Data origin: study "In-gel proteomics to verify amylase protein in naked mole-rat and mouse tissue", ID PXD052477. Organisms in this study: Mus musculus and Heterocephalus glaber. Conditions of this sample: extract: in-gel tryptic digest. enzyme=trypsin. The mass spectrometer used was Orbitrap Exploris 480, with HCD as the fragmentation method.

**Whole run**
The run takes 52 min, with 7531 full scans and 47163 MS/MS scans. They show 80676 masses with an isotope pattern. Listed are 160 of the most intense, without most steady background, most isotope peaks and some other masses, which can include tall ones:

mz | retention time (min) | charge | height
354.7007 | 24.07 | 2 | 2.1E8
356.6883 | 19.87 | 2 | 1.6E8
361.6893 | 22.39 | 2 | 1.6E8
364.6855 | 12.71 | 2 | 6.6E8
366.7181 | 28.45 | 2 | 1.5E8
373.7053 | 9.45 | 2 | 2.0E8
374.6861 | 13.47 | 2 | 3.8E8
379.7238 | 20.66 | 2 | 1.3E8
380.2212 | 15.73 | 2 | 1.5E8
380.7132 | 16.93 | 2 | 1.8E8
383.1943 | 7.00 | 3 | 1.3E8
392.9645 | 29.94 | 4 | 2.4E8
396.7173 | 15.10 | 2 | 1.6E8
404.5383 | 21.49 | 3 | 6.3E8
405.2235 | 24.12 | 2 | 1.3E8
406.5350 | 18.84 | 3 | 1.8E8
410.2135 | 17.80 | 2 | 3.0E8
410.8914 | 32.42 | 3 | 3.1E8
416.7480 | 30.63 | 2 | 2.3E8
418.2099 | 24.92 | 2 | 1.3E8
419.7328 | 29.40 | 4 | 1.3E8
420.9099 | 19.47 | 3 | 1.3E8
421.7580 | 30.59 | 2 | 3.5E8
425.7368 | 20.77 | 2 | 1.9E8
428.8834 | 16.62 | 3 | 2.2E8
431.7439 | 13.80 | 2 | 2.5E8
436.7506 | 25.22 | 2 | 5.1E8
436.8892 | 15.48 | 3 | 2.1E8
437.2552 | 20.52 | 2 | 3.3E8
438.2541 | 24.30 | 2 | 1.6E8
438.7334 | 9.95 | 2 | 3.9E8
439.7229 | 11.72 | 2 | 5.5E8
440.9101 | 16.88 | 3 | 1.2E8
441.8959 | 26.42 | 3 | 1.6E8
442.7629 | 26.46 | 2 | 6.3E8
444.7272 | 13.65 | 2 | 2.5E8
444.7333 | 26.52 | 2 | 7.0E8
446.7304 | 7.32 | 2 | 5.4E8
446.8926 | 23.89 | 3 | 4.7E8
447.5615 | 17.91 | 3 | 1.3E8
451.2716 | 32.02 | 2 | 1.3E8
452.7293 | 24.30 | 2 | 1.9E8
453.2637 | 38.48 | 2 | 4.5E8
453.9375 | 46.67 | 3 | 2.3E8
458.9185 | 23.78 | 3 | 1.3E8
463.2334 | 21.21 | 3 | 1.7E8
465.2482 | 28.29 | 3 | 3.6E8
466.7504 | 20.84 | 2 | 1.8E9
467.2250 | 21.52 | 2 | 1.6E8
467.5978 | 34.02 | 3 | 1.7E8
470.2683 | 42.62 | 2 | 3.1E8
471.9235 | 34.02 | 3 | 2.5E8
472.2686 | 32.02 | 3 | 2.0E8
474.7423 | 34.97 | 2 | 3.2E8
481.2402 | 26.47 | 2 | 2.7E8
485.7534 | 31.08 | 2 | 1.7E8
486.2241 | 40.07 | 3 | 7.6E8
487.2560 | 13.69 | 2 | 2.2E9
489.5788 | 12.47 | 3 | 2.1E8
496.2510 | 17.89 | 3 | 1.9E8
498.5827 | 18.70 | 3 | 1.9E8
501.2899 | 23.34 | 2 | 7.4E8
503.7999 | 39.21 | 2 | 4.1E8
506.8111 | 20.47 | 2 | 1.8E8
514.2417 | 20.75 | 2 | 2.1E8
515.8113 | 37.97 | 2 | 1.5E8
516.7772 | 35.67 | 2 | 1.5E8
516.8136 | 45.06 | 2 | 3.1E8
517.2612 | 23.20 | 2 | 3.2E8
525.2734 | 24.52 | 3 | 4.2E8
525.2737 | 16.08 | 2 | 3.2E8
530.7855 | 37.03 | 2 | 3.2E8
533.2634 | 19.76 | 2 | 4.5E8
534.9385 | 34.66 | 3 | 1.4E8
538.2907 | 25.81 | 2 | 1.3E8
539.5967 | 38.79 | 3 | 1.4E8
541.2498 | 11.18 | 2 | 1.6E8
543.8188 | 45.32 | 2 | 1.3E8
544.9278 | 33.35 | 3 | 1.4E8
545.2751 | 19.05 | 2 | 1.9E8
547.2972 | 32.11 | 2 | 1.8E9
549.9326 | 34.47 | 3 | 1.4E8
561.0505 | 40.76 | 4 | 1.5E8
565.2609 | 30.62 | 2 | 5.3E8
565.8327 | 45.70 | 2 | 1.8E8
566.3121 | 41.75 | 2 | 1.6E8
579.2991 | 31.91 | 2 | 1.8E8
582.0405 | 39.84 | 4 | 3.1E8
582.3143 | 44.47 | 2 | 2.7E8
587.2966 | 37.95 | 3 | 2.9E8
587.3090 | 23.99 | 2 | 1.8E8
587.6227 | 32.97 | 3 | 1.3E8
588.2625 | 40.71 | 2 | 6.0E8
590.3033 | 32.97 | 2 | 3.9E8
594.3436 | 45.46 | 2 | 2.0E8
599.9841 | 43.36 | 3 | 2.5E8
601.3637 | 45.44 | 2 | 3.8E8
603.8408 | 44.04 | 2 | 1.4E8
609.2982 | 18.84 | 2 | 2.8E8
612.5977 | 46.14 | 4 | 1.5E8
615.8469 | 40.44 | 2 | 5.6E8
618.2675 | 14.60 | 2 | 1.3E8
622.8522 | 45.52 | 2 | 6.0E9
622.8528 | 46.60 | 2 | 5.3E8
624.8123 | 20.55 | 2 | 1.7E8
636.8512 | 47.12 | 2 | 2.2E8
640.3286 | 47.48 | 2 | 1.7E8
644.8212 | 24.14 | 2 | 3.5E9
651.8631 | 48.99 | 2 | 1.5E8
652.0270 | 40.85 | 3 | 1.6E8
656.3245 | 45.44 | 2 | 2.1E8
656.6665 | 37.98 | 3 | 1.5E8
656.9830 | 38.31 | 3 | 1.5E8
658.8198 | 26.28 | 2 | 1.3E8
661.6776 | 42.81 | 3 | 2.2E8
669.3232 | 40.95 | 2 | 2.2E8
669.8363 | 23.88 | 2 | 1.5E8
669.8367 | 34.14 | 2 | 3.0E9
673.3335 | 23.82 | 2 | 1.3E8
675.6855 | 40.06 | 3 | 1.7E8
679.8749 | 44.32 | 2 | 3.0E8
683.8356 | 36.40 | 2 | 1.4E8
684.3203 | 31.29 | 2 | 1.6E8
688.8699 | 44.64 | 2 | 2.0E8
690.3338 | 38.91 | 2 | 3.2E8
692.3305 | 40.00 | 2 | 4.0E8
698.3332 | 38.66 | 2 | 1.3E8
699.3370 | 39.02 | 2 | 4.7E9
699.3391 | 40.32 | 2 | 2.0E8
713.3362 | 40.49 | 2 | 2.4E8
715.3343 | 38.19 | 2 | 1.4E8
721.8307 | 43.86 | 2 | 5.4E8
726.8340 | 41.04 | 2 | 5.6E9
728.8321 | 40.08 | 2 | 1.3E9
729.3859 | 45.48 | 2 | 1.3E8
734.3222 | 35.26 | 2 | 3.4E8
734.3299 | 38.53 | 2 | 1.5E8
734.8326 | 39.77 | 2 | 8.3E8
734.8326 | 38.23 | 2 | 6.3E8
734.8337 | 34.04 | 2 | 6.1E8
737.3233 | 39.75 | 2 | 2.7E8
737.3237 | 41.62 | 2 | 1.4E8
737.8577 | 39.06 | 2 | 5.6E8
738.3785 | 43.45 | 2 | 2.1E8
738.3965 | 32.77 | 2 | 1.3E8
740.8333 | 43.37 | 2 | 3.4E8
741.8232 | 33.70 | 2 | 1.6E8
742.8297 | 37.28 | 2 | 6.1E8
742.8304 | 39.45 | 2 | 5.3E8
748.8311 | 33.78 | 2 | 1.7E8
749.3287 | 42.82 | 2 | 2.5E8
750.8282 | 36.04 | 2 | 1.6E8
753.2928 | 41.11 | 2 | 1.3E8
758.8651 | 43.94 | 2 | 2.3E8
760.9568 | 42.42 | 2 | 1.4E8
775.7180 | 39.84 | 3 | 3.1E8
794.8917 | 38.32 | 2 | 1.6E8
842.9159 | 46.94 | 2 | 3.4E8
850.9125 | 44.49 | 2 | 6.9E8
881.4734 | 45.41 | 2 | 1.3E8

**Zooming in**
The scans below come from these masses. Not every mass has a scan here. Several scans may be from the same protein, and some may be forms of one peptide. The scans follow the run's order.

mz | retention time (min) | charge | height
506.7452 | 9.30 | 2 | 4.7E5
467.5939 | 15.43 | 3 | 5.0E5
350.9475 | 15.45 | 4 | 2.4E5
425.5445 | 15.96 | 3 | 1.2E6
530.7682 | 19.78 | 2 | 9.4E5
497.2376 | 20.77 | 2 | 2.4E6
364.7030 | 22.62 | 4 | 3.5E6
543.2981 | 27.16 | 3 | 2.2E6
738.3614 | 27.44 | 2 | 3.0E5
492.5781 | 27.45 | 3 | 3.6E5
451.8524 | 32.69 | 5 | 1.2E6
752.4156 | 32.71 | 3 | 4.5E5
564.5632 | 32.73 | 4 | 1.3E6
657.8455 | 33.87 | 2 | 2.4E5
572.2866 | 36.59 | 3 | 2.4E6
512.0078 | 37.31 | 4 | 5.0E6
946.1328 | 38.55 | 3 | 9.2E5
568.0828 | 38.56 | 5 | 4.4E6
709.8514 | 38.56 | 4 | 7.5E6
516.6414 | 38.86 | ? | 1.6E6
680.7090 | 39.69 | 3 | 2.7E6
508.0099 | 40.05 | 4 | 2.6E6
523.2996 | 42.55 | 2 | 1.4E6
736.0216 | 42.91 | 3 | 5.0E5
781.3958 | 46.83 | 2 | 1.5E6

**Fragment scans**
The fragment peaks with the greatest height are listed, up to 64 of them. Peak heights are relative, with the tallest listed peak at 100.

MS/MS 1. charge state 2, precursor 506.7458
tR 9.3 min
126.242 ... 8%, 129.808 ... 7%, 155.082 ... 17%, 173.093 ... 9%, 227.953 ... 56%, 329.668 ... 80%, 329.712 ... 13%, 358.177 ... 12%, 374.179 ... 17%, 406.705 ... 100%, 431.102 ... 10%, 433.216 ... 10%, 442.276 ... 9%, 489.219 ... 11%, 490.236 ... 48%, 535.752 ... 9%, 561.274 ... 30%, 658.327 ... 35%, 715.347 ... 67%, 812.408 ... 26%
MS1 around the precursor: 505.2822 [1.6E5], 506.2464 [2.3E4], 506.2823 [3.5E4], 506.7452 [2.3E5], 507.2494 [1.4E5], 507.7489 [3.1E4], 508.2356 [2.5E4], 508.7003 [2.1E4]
Candidate: EAPGPAGGGGSR
Posterior probability: 0.99
Not ruled out: -
Matched peaks:
  155.082 internal-PG
  173.093 a2
  329.668 y8 2+
  358.177 y9 2+
  406.705 y10 2+
  433.216 y5
  490.236 y6
  561.274 y7
  658.327 y8
  715.347 y9
  812.408 y10

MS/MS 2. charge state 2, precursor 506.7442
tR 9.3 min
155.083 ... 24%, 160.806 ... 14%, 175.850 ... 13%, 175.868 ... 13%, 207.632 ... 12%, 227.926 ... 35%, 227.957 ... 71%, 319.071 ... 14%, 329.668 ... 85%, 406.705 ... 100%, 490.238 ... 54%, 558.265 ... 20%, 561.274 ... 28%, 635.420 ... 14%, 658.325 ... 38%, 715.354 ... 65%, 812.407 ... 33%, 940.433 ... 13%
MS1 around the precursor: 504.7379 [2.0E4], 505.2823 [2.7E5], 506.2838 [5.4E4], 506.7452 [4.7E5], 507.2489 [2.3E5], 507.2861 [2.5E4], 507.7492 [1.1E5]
The same precursor as scan 1 and at about the same time. Recurring here: scan 1's y6, y7, y8, y8 2+, y9, y10 and y10 2+.
Candidate: EAPGPAGGGGSR
Posterior probability: 0.90
Not ruled out: -
Matched peaks:
  155.083 internal-PG
  329.668 y8 2+
  406.705 y10 2+
  490.238 y6
  561.274 y7
  658.325 y8
  715.354 y9
  812.407 y10

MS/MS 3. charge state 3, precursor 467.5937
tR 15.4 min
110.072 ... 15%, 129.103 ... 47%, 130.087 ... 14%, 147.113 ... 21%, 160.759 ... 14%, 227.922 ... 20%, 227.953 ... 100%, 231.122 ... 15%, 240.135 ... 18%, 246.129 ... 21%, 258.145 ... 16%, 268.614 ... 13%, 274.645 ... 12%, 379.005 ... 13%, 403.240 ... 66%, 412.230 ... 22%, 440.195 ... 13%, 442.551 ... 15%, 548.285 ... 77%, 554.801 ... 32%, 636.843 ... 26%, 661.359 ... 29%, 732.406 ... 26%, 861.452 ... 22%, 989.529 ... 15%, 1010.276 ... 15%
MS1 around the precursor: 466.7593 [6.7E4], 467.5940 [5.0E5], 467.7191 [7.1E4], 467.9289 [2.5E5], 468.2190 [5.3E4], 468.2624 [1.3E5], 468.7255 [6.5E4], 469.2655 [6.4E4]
Candidate: YRVELAEKHQK
Posterior probability: 0.99
Not ruled out: -
Matched peaks:
  110.072 imm H
  129.103 y1-H2O
  130.087 y1-NH3
  147.113 y1
  258.145 y2-NH3
  274.645 b4 2+
  412.230 y3
  548.285 b4
  554.801 b9-H2O 2+
  661.359 b5
  732.406 b6
  861.452 b7
  989.529 b8

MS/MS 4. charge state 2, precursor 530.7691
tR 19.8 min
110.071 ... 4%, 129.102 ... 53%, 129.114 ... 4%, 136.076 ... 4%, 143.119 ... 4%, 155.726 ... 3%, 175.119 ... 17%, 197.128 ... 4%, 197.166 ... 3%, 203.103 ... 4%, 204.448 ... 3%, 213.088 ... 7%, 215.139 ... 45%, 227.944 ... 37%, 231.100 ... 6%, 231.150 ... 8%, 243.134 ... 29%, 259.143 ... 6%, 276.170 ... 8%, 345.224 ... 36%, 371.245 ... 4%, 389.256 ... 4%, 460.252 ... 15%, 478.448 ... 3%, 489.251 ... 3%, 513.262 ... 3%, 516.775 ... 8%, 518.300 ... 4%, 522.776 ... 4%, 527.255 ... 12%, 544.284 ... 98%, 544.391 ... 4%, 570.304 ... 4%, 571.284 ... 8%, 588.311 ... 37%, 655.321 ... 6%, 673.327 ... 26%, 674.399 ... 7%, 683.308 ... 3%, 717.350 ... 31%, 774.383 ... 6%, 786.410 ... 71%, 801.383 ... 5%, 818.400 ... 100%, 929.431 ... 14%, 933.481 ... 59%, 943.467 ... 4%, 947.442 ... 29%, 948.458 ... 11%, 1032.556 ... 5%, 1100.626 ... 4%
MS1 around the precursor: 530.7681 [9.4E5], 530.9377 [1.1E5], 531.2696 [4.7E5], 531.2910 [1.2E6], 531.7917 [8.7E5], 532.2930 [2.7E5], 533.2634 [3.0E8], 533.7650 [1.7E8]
Candidate: LETEQDGLR
Posterior probability: 0.99
Not ruled out: -
Matched peaks:
  129.114 imm R
  175.119 y1
  203.103 internal-ET-CO
  213.088 internal-ET-H2O
  215.139 a2
  231.100 internal-ET
  243.134 b2
  345.224 y3
  460.252 y4
  570.304 y5-H2O
  571.284 y5-NH3
  588.311 y5
  717.350 y6
  818.400 y7
  929.431 y8-H2O
  947.442 y8

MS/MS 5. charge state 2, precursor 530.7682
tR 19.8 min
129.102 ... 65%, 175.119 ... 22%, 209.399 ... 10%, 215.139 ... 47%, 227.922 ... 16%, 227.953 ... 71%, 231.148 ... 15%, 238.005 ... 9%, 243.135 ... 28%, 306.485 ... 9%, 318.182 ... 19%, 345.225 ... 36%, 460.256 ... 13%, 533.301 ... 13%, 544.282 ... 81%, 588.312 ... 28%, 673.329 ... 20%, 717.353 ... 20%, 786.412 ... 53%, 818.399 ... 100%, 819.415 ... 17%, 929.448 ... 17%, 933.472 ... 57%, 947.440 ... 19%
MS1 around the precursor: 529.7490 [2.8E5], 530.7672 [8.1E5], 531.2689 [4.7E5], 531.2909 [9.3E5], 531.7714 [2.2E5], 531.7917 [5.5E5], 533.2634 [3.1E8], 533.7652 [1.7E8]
Same precursor as scan 4 and at about the same time. Shared peaks include that scan's b2, y1, y3, y4, y5, y6, y7 and y8.
Candidate: LETEQDGLR
Posterior probability: 0.99
Not ruled out: -
Matched peaks:
  175.119 y1
  215.139 a2
  243.135 b2
  345.225 y3
  460.256 y4
  588.312 y5
  717.353 y6
  818.399 y7
  947.440 y8

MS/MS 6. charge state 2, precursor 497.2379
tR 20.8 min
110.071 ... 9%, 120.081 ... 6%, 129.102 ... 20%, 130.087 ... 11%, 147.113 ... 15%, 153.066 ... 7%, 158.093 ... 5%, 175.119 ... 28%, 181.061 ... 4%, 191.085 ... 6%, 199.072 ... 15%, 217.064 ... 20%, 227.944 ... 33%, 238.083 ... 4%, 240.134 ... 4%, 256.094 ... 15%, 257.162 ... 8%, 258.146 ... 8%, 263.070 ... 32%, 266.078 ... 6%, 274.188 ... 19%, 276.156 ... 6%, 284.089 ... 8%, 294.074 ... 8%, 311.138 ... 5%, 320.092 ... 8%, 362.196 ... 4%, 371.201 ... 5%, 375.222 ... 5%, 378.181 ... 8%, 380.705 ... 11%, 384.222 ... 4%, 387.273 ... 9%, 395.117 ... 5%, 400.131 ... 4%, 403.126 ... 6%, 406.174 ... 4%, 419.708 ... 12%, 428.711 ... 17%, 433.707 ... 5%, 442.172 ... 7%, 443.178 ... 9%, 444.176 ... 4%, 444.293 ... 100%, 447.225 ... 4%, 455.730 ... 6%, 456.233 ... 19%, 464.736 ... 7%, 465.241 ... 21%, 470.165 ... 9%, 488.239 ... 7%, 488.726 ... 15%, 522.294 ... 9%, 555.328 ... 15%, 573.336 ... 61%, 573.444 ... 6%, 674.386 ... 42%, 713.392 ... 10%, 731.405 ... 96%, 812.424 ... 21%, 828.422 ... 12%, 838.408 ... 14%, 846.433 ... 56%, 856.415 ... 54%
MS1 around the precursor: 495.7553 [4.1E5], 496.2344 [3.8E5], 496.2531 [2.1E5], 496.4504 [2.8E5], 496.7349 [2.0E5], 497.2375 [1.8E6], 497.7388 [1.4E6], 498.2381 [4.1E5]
Candidate: M[Oxidation]DGTEGLVR
Posterior probability: 0.99
Not ruled out: -
Matched peaks:
  158.093 y1-NH3
  175.119 y1
  199.072 b2-CH4SO
  256.094 b3-CH4SO
  257.162 y2-NH3
  263.070 b2
  274.188 y2
  320.092 b3
  387.273 y3
  403.126 b4-H2O
  444.293 y4
  465.241 prec-CH4SO 2+
  488.726 prec-NH3 2+
  555.328 y5-H2O
  573.336 y5
  674.386 y6
  713.392 y7-H2O
  731.405 y7
  828.422 y8-H2O
  846.433 y8

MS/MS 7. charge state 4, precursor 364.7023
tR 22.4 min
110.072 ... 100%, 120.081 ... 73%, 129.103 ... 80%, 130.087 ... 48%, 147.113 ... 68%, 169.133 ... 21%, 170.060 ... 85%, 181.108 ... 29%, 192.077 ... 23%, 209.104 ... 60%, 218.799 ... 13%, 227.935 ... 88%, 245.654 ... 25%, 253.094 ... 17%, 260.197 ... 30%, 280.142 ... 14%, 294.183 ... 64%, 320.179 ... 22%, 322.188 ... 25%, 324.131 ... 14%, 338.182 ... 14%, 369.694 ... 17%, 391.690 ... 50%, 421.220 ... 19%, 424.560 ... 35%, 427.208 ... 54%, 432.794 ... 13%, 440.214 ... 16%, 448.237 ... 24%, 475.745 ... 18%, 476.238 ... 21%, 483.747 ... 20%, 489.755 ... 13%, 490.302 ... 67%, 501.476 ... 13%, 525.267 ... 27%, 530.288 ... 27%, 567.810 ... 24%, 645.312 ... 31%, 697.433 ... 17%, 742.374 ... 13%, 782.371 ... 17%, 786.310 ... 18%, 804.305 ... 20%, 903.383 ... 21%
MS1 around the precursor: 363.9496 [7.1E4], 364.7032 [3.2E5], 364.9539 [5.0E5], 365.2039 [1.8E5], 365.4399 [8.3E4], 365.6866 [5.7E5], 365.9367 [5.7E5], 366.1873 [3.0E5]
Candidate: IAHALHAHDPVFK
Posterior probability: 0.99
Not ruled out: -
Matched peaks:
  110.072 imm H
  120.081 imm F
  129.103 y1-H2O
  130.087 y1-NH3
  147.113 y1
  181.108 internal-AH-CO
  209.104 internal-AH
  245.654 y4 2+
  253.094 internal-HD
  280.142 internal-AHA
  294.183 y2
  322.188 b3
  324.131 internal-AHD
  424.560 y11 3+
  448.237 y12 3+
  475.745 y8 2+
  483.747 b9 2+
  490.302 y4
  567.810 y10 2+

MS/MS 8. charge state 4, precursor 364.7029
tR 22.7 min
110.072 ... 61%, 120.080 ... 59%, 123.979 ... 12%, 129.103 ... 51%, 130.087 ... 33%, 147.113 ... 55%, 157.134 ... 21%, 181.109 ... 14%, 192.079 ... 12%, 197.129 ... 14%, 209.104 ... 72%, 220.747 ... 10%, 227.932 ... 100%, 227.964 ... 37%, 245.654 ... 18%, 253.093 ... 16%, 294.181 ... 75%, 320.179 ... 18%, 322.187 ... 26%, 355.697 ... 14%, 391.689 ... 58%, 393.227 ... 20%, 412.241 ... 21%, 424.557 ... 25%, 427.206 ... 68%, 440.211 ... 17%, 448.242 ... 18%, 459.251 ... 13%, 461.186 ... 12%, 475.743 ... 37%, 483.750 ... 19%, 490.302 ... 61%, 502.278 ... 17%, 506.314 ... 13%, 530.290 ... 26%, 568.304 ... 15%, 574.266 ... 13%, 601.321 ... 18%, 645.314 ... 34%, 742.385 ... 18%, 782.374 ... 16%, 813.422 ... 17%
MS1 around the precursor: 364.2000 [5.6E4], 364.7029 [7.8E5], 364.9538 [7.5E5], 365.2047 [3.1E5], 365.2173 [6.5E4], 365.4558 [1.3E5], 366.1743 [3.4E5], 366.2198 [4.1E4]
The same precursor as scan 7 and at about the same time. Recurring here: scan 7's b9 2+, y1, y2, y4, y4 2+, y8 2+, y11 3+ and y12 3+.
Candidate: IAHALHAHDPVFK
Posterior probability: 0.99
Not ruled out: -
Matched peaks:
  110.072 imm H
  120.080 imm F
  129.103 y1-H2O
  130.087 y1-NH3
  147.113 y1
  157.134 a2
  181.109 internal-AH-CO
  197.129 y3 2+
  209.104 internal-AH
  245.654 y4 2+
  253.093 internal-HD
  294.181 y2
  322.187 b3
  393.227 b4
  424.557 y11 3+
  448.242 y12 3+
  461.186 internal-HAHD
  475.743 y8 2+
  483.750 b9 2+
  490.302 y4
  506.314 b5
  742.385 y6
  813.422 y7

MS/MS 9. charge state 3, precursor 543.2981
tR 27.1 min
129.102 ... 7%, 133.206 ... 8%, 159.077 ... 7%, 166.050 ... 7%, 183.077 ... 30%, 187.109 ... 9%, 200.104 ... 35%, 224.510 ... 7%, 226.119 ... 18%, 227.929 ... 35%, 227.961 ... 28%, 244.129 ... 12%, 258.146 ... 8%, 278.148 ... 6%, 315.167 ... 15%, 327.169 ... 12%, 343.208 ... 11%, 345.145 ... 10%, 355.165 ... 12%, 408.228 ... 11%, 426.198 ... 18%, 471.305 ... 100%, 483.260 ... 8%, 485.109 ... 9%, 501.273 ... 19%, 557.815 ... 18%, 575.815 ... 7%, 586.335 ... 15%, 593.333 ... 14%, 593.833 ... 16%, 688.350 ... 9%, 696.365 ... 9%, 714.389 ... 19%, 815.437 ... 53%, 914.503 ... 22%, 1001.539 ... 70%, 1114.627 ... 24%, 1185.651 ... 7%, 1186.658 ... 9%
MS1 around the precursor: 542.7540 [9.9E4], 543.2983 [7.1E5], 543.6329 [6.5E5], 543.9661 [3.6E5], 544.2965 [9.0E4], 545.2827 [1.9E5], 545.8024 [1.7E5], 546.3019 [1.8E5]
Candidate: AQGSVALSVTQDPARK
Posterior probability: 0.99
Not ruled out: -
Matched peaks:
  129.102 y1-H2O
  183.077 b2-NH3
  187.109 internal-SV
  200.104 b2
  226.119 internal-GSV-H2O
  244.129 internal-GSV
  258.146 internal-SVA
  315.167 internal-GSVA
  408.228 y7 2+
  426.198 b5-NH3
  471.305 y4
  501.273 y9 2+
  557.815 y10 2+
  586.335 y5
  593.333 y11 2+
  593.833 y11 2+ isotope
  696.365 b8-H2O
  714.389 b8
  815.437 y7
  914.503 b10
  1001.539 y9
  1114.627 y10
  1185.651 y11
  1186.658 y11 isotope

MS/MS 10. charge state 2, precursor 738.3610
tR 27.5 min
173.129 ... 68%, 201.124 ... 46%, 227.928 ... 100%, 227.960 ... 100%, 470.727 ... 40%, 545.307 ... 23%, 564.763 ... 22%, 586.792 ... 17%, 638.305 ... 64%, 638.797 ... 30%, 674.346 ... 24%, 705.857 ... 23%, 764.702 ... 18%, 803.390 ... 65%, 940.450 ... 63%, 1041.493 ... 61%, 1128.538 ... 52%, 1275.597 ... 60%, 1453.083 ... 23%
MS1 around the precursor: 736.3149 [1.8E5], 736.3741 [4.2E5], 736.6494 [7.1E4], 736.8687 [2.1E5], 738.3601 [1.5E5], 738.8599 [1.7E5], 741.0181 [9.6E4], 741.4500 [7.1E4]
Candidate: TVFSTHEEEQLR
Posterior probability: 0.99
Not ruled out: -
Matched peaks:
  173.129 a2
  201.124 b2
  470.727 y7 2+
  545.307 y4
  564.763 y9 2+
  638.305 y10 2+
  674.346 y5
  803.390 y6
  940.450 y7
  1041.493 y8
  1128.538 y9
  1275.597 y10

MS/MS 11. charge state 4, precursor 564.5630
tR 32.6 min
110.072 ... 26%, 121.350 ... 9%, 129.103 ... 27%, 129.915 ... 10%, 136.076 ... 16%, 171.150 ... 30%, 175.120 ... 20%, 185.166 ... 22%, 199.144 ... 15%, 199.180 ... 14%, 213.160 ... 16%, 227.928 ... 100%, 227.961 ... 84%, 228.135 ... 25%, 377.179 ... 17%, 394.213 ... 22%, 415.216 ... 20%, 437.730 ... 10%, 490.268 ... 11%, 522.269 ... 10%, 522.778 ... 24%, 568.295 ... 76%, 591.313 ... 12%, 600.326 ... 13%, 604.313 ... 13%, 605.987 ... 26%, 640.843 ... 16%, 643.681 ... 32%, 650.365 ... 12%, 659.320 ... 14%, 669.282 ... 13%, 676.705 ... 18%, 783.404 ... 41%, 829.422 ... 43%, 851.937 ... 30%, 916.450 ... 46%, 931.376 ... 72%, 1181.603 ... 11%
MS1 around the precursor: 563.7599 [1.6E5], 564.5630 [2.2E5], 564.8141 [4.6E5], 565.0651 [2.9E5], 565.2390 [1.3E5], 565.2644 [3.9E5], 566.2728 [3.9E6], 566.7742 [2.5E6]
Candidate: GGLVLIHGEVVHKSPQNLSDR
Posterior probability: 0.99
Not ruled out: -
Matched peaks:
  110.072 imm H
  171.150 internal-VV-CO
  175.120 y1
  185.166 internal-LV-CO
  199.144 internal-VV
  213.160 internal-LV
  228.135 b3
  377.179 y3
  415.216 y7 2+
  490.268 y4
  522.778 y9 2+
  568.295 y15 3+
  591.313 y10 2+
  604.313 y5
  605.987 y16 3+
  640.843 y11 2+
  643.681 y17 3+
  676.705 y18 3+
  783.404 y14 2+
  829.422 y7
  851.937 y15 2+
  916.450 y8
  1181.603 y10

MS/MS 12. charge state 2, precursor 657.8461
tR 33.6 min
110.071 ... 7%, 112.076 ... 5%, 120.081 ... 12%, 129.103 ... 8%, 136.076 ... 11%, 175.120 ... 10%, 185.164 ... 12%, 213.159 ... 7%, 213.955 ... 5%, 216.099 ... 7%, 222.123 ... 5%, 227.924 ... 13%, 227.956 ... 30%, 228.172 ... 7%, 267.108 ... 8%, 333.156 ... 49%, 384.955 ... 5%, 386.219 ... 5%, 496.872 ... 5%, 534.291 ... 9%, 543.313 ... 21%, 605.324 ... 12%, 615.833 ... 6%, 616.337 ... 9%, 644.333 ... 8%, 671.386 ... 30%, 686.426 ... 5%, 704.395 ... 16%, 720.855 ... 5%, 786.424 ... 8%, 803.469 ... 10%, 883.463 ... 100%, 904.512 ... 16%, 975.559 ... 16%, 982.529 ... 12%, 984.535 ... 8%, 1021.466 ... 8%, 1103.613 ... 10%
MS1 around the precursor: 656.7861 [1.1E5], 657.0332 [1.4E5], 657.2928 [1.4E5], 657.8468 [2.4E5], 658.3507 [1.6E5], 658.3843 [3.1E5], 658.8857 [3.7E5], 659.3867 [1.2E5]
Candidate: FGQVPDQPTGLR
Posterior probability: 0.90
Not ruled out: -
Matched peaks:
  120.081 imm F
  175.120 y1
  333.156 b3
  671.386 y6
  786.424 y7
  883.463 y8
  982.529 y9
Further peaks fit a co-eluting peptide: VLQATVVAVGSGSK/2 at m/z 658.38, with b2 213.159, y6 534.291, y7 605.324, y8 704.395, y9 803.469, y10 904.512, y12 1103.613

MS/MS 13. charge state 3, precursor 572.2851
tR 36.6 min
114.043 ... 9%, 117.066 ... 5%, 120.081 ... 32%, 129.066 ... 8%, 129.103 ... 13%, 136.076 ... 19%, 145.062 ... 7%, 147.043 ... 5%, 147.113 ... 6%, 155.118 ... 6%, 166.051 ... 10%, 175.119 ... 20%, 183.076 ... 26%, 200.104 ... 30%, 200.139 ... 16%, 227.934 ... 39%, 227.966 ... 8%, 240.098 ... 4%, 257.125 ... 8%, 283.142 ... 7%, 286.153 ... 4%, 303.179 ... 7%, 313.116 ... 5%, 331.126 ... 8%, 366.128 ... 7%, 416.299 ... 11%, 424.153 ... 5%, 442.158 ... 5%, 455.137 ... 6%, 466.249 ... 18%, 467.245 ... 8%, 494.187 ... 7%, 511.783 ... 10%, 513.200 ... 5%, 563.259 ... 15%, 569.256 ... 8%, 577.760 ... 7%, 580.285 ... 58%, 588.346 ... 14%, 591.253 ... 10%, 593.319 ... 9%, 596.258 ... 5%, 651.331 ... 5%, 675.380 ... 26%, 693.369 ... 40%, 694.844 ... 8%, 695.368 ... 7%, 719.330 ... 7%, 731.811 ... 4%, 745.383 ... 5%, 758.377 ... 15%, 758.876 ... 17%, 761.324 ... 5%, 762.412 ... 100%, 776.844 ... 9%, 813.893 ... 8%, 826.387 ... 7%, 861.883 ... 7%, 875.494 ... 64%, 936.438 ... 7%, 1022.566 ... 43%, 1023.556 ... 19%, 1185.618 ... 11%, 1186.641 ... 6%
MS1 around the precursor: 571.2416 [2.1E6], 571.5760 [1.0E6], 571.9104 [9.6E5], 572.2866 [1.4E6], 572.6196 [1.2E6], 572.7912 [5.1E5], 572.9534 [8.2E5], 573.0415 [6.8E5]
Candidate: AQGASDYFLSSGDKIR
Posterior probability: 0.99
Not ruled out: -
Matched peaks:
  117.066 internal-SG-CO
  120.081 imm F
  129.066 internal-GA
  136.076 imm Y
  145.062 internal-SG
  175.119 y1
  183.076 b2-NH3
  200.104 b2
  200.139 y3-NH3 2+
  240.098 b3-NH3
  257.125 b3
  331.126 internal-GASD
  366.128 internal-SDY
  416.299 y3
  511.783 y9 2+
  513.200 b6-NH3
  588.346 y5
  593.319 y10 2+
  675.380 y6
  745.383 y7-NH3
  758.377 y14 2+
  758.876 y14 2+ isotope
  762.412 y7
  813.893 y15-NH3 2+
  875.494 y8
  1022.566 y9
  1185.618 y10

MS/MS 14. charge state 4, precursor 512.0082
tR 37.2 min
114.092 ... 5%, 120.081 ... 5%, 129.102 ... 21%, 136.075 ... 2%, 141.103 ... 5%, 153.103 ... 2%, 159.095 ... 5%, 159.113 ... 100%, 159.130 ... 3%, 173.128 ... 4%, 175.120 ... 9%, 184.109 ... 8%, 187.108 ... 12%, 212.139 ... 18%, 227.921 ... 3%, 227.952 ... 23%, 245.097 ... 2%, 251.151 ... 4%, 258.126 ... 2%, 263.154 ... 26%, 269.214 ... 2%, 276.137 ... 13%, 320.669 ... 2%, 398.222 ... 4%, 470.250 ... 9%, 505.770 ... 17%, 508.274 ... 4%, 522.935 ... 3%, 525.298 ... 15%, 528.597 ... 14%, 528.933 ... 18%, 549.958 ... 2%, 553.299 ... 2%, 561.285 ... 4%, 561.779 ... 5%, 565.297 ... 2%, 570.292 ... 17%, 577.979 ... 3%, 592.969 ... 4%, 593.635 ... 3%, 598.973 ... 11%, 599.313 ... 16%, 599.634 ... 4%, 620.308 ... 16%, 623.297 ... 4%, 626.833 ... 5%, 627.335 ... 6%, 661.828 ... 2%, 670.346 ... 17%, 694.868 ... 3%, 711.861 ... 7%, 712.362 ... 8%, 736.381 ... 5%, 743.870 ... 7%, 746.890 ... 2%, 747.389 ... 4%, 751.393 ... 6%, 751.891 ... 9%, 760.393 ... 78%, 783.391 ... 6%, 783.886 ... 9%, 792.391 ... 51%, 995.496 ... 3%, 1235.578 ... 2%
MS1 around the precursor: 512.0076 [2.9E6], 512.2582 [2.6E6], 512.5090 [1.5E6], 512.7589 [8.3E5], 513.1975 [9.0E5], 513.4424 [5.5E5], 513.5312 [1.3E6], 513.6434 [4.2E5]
Candidate: SVM[Oxidation]KPM[Oxidation]SLEAWLDGHRR
Posterior probability: 0.99
Not ruled out: -
Matched peaks:
  159.113 a2
  175.120 y1
  187.108 b2
  245.097 internal-PM[Oxidation]
  258.126 internal-AW
  263.154 y4 2+
  276.137 internal-M[Oxidation]K
  320.669 y5 2+
  470.250 y7 2+
  505.770 y8 2+
  508.274 y4-NH3
  525.298 y4
  528.597 y13 3+
  528.933 y13 3+ isotope
  561.285 y9-H2O 2+
  561.779 y9-NH3 2+
  570.292 y9 2+
  620.308 y15 3+
  623.297 y5-NH3
  626.833 y10 2+
  627.335 y10 2+ isotope
  661.828 y11-NH3 2+
  670.346 y11 2+
  736.381 y6-NH3
  743.870 y12 2+
  760.393 y13-CH4SO 2+
  783.391 y13-H2O 2+
  783.886 y13-NH3 2+
  792.391 y13 2+

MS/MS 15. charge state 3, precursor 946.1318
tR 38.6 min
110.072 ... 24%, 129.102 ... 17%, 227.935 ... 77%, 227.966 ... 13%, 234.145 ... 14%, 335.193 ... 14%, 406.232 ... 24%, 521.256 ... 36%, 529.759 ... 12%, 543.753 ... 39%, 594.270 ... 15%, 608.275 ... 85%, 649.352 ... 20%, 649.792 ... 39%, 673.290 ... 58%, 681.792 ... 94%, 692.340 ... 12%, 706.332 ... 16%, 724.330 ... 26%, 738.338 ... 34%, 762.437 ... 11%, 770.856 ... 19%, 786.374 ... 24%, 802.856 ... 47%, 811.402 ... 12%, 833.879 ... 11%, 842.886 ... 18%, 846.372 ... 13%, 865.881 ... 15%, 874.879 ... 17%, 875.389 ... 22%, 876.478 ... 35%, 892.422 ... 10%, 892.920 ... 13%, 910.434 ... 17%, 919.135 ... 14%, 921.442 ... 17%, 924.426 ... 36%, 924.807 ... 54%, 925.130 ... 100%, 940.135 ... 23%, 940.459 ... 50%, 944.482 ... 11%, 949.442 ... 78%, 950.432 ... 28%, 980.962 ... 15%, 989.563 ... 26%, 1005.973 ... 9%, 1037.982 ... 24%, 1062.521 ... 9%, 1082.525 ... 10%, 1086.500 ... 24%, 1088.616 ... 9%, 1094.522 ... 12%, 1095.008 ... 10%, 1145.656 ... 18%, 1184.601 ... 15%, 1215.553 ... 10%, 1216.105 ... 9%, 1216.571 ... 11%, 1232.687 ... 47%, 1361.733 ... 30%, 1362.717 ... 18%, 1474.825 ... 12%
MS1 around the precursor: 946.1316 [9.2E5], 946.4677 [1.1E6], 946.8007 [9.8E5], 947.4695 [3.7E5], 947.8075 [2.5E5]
Candidate: TREGNDLYHEM[Oxidation]IESGVINLKDATSK
Posterior probability: 0.99
Not ruled out: -
Matched peaks:
  110.072 imm H
  129.102 y1-H2O
  234.145 y2
  335.193 y3
  406.232 y4
  521.256 y5
  543.753 b9 2+
  608.275 b10 2+
  649.352 y6
  673.290 b6
  681.792 b11 2+
  738.338 b12 2+
  762.437 y7
  786.374 b7
  802.856 b13 2+
  846.372 b14 2+
  865.881 b15-H2O 2+
  874.879 b15 2+
  875.389 b15 2+ isotope
  876.478 y8
  921.442 a8
  924.426 b16 2+
  940.135 prec-H2O 3+
  940.459 prec-NH3 3+
  944.482 y17 2+
  949.442 b8
  980.962 b17 2+
  989.563 y9
  1037.982 b18 2+
  1086.500 b9
  1094.522 b19 2+
  1145.656 y11
  1215.553 b10
  1232.687 y12
  1361.733 y13
  1474.825 y14

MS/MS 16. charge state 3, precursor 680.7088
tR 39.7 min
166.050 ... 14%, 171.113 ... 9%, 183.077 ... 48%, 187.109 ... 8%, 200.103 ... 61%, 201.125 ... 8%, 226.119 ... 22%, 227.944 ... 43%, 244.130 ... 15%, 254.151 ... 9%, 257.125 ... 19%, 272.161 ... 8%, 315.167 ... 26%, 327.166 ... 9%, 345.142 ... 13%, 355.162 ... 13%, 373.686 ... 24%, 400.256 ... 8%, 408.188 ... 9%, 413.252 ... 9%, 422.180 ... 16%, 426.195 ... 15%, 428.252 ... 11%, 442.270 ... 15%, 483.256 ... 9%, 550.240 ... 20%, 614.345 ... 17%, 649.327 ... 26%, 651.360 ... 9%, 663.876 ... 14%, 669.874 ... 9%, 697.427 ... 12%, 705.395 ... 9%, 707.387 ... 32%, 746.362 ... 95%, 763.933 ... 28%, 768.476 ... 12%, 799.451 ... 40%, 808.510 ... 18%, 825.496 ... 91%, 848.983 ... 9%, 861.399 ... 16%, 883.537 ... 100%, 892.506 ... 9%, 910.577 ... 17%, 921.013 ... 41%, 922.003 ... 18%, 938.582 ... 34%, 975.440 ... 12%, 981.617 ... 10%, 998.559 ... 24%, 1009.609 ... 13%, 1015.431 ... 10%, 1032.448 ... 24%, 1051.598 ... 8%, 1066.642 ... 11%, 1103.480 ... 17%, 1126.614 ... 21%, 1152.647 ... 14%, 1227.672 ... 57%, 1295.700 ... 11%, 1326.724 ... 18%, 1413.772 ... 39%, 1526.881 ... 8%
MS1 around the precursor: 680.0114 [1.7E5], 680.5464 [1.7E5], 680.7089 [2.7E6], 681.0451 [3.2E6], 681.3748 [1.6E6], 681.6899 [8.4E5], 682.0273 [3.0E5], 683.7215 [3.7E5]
Relative to scan 9, the neutral mass is about 412.23 Da heavier. The peaks in common include scan 9's b2. Moved by the same mass, divided by the ion's charge: scan 9's y4 to 883.537 (y8 here), y5 to 998.559 (y9 here), y7 to 1227.672 (y11 here), y7 2+ to 614.345 (y11 2+ here), y9 to 1413.772 (y13 here).
Candidate: AQGSVALSVTQDPARKELLG
Posterior probability: 0.99
Not ruled out: -
Matched peaks:
  171.113 y2-H2O
  183.077 b2-NH3
  187.109 internal-SV
  200.103 b2
  201.125 internal-LS
  226.119 internal-GSV-H2O
  244.130 internal-GSV
  254.151 internal-ALS-H2O
  257.125 b3
  272.161 internal-ALS
  315.167 internal-GSVA
  345.142 internal-TQD
  426.195 b5-NH3
  442.270 y8 2+
  614.345 y11 2+
  663.876 y12 2+
  697.427 y6-H2O
  707.387 y13 2+
  763.933 y14 2+
  768.476 y7-H2O
  799.451 y15 2+
  848.983 y16 2+
  883.537 y8
  892.506 y17 2+
  921.013 y18 2+
  998.559 y9
  1126.614 y10
  1227.672 y11
  1326.724 y12
  1413.772 y13
  1526.881 y14

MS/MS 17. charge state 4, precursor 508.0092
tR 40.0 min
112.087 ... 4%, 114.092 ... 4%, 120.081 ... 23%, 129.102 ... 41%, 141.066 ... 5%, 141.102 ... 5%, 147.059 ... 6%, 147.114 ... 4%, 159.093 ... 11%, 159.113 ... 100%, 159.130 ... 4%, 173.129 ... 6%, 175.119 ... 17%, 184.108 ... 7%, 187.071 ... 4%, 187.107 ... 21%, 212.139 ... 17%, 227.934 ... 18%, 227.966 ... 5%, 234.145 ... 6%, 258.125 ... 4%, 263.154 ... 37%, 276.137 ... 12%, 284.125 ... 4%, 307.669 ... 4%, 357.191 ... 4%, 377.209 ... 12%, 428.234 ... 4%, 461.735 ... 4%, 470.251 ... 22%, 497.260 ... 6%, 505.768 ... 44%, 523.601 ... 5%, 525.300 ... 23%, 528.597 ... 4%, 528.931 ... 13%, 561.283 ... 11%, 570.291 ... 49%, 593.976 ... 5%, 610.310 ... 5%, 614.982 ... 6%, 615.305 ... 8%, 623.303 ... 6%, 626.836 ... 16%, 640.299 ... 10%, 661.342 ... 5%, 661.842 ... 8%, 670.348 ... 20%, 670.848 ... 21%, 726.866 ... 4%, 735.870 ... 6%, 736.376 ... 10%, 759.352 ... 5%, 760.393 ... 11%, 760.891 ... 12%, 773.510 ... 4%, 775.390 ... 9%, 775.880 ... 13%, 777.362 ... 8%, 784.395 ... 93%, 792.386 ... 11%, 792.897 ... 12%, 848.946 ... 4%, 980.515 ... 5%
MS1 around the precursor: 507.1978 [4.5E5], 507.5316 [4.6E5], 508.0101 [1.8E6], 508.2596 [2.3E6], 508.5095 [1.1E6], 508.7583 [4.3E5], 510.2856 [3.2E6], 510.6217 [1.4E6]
Compared with scan 14, this peptide measures about 16.00 Da lighter. Shared peaks include scan 14's y1, y4, y4 2+, y7 2+, y8 2+, y9 2+, y10 2+ and y11 2+. Moved by the same mass, divided by the ion's charge: scan 14's y12 2+ to 735.870, y13 2+ to 784.395, y15 3+ to 614.982.
Candidate: SVM[Oxidation]KPMSLEAWLDGHRR
Posterior probability: 0.98
Not ruled out: -
Matched peaks:
  112.087 imm R-NH3
  159.093 imm W
  159.113 a2
  175.119 y1
  187.107 b2
  258.125 internal-AW
  263.154 y4 2+
  276.137 internal-M[Oxidation]K
  377.209 y6 2+
  461.735 y7-NH3 2+
  470.251 y7 2+
  497.260 y8-NH3 2+
  505.768 y8 2+
  525.300 y4
  561.283 y9-H2O 2+
  570.291 y9 2+
  614.982 y15 3+
  623.303 y5-NH3
  626.836 y10 2+
  661.342 y11-H2O 2+
  661.842 y11-NH3 2+
  670.348 y11 2+
  670.848 y11 2+ isotope
  726.866 y12-H2O 2+
  735.870 y12 2+
  736.376 y6-NH3
  759.352 b7-H2O
  775.390 y13-H2O 2+
  775.880 y13-NH3 2+
  777.362 b7
  784.395 y13 2+

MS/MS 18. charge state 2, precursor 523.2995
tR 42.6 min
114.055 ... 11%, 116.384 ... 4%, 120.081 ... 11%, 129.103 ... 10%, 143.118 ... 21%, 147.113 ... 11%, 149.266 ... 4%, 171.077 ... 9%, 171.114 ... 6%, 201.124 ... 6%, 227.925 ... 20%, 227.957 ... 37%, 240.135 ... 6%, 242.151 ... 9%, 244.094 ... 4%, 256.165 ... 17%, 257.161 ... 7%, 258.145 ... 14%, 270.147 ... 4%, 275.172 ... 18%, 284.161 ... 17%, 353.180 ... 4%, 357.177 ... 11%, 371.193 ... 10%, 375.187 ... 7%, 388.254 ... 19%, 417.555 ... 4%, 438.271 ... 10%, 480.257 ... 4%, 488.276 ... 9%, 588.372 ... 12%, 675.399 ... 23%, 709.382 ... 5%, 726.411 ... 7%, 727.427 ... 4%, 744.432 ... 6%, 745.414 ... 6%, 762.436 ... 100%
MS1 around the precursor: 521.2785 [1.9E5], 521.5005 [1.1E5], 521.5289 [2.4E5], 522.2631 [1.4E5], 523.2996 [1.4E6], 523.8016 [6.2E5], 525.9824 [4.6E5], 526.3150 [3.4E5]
Candidate: [Acetyl]-AGLSSSLLQK
Posterior probability: 0.99
Not ruled out: -
Matched peaks:
  114.055 b1
  129.103 y1-H2O
  143.118 internal-GL-CO
  147.113 y1
  171.077 b2
  171.114 internal-GL
  201.124 internal-LS
  242.151 internal-LQ
  256.165 a3
  257.161 y2-H2O
  258.145 y2-NH3
  275.172 y2
  284.161 b3
  353.180 b4-H2O
  371.193 b4
  375.187 internal-LSSS
  388.254 y3
  438.271 y8 2+
  588.372 y5
  675.399 y6
  744.432 y7-H2O
  745.414 y7-NH3
  762.436 y7

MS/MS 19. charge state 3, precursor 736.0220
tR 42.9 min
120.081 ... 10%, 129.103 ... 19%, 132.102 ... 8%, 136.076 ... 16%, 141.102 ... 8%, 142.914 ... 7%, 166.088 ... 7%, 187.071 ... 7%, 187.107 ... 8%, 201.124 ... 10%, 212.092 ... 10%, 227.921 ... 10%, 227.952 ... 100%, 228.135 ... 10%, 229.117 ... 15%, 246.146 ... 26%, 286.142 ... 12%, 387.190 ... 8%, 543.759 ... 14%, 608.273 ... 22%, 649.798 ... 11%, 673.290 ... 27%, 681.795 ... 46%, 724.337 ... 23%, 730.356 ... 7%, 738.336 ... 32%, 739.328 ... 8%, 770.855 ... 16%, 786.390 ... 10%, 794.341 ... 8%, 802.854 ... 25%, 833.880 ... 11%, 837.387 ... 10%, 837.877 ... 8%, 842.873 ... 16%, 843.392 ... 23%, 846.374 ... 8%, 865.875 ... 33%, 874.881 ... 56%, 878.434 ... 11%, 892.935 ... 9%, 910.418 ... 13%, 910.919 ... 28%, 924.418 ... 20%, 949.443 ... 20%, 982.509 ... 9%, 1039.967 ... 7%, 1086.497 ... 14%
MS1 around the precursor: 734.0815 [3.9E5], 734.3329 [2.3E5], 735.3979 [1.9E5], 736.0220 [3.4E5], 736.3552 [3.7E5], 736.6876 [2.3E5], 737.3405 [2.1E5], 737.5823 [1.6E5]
Against scan 15, the neutral mass is about 630.33 Da lighter. Recurring here: that scan's b9 2+, b10 2+, b11 2+, b12 2+, b13 2+, b14 2+, b15 2+ and b16 2+. Shifted by that mass: that scan's y8 to 246.146 (y2 here).
Candidate: TREGNDLYHEM[Oxidation]IESGVINL
Posterior probability: 0.99
Not ruled out: -
Matched peaks:
  132.102 y1
  136.076 imm Y
  187.071 internal-EG
  228.135 y2-H2O
  229.117 y2-NH3
  246.146 y2
  387.190 internal-IESG
  543.759 b9 2+
  608.273 b10 2+
  673.290 b6
  681.795 b11 2+
  730.356 prec-NH3 3+
  738.336 b12 2+
  786.390 b7
  794.341 b13-NH3 2+
  802.854 b13 2+
  846.374 b14 2+
  865.875 b15-H2O 2+
  874.881 b15 2+
  878.434 y16-CH4SO 2+
  910.418 y16 2+
  910.919 y16 2+ isotope
  924.418 b16 2+
  949.443 b8
  1086.497 b9

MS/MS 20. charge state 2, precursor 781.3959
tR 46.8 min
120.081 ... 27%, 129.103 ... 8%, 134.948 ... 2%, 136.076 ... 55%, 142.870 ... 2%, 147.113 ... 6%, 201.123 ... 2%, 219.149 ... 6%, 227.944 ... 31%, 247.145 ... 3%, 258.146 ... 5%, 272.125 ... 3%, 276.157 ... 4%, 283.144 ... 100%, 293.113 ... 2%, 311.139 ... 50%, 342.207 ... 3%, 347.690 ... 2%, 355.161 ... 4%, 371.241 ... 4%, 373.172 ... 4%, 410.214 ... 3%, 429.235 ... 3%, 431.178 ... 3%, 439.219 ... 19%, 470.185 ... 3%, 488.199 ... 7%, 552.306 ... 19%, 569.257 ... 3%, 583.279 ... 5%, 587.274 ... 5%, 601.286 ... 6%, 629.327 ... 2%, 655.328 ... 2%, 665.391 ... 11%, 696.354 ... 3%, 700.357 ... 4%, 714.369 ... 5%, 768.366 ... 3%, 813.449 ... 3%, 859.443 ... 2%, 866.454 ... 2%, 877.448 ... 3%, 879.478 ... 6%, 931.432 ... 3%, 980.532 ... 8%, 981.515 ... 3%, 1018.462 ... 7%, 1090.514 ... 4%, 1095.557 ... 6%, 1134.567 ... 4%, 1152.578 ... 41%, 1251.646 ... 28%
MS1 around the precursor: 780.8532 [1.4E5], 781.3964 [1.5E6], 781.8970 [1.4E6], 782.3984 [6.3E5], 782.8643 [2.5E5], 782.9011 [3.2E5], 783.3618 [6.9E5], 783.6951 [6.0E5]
Candidate: YFVGDTVDILYEK
Posterior probability: 0.99
Not ruled out: -
Matched peaks:
  120.081 imm F
  129.103 y1-H2O
  136.076 imm Y
  147.113 y1
  201.123 internal-TV
  219.149 internal-FV-CO
  247.145 internal-FV
  258.146 y2-H2O
  272.125 internal-VGD
  276.157 y2
  283.144 a2
  293.113 internal-YE
  311.139 b2
  373.172 internal-VGDT
  429.235 internal-TVDI
  431.178 internal-DTVD
  439.219 y3
  552.306 y4
  665.391 y5
  879.478 y7
  980.532 y8
  1095.557 y9
  1134.567 y10-H2O
  1152.578 y10
  1251.646 y11

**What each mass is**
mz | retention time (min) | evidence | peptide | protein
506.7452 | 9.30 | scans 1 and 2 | EAPGPAGGGGSR | CUNH19orf43
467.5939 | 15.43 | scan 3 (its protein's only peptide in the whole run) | YRVELAEKHQK | Stat5a (or a close relative) (rests on one peptide)
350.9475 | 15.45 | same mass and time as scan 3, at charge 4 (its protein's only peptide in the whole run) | YRVELAEKHQK | Stat5a (or a close relative) (rests on one peptide)
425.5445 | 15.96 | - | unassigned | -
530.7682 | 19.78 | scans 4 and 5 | LETEQDGLR | Haao
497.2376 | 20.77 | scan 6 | M[Oxidation]DGTEGLVR | Atp5f1b
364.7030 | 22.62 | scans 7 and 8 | IAHALHAHDPVFK | Nup188
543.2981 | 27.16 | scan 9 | AQGSVALSVTQDPARK | Haao
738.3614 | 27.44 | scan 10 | TVFSTHEEEQLR | Nup188
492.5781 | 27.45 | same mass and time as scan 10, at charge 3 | TVFSTHEEEQLR | Nup188
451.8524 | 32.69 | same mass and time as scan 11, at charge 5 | GGLVLIHGEVVHKSPQNLSDR | Nup188
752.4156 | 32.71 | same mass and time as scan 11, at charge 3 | GGLVLIHGEVVHKSPQNLSDR | Nup188
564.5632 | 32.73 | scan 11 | GGLVLIHGEVVHKSPQNLSDR | Nup188
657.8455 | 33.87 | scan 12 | FGQVPDQPTGLR | Preb
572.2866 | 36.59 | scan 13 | AQGASDYFLSSGDKIR | Nup188
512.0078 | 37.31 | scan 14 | SVM[Oxidation]KPM[Oxidation]SLEAWLDGHRR | Haao
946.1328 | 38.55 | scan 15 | TREGNDLYHEM[Oxidation]IESGVINLKDATSK | Atp5f1b
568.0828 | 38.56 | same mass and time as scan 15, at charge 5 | TREGNDLYHEM[Oxidation]IESGVINLKDATSK | Atp5f1b
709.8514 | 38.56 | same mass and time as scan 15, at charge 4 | TREGNDLYHEM[Oxidation]IESGVINLKDATSK | Atp5f1b
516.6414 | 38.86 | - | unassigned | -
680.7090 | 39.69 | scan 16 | AQGSVALSVTQDPARKELLG | Haao
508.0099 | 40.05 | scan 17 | SVM[Oxidation]KPMSLEAWLDGHRR | Haao
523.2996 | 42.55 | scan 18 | [Acetyl]-AGLSSSLLQK | Nup188
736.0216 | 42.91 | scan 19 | TREGNDLYHEM[Oxidation]IESGVINL | Atp5f1b
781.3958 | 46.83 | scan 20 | YFVGDTVDILYEK | Haao

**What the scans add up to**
- Scans 4, 5, 9, 14, 16, 17 and 20: 5 peptides of 3-hydroxyanthranilate 3,4-dioxygenase (Haao, A0AAX6NY29, Heterocephalus glaber). These scans cover residues 109-130, 176-192 and 267-286 of its 286 residues.
- Scans 6, 15 and 19: 3 peptides of ATP synthase F(1) complex catalytic subunit beta, mitochondrial (Atp5f1b, P56480, Mus musculus). These scans cover residues 113-121 and 240-264 of its 529 residues.
- Scans 7, 8, 10, 11, 13 and 18: 5 peptides of Phytanoyl-CoA dioxygenase domain-containing protein 1 (Nup188, G5ASD1, Heterocephalus glaber). These scans cover residues 2-11, 51-78, 103-115 and 231-251 of its 287 residues.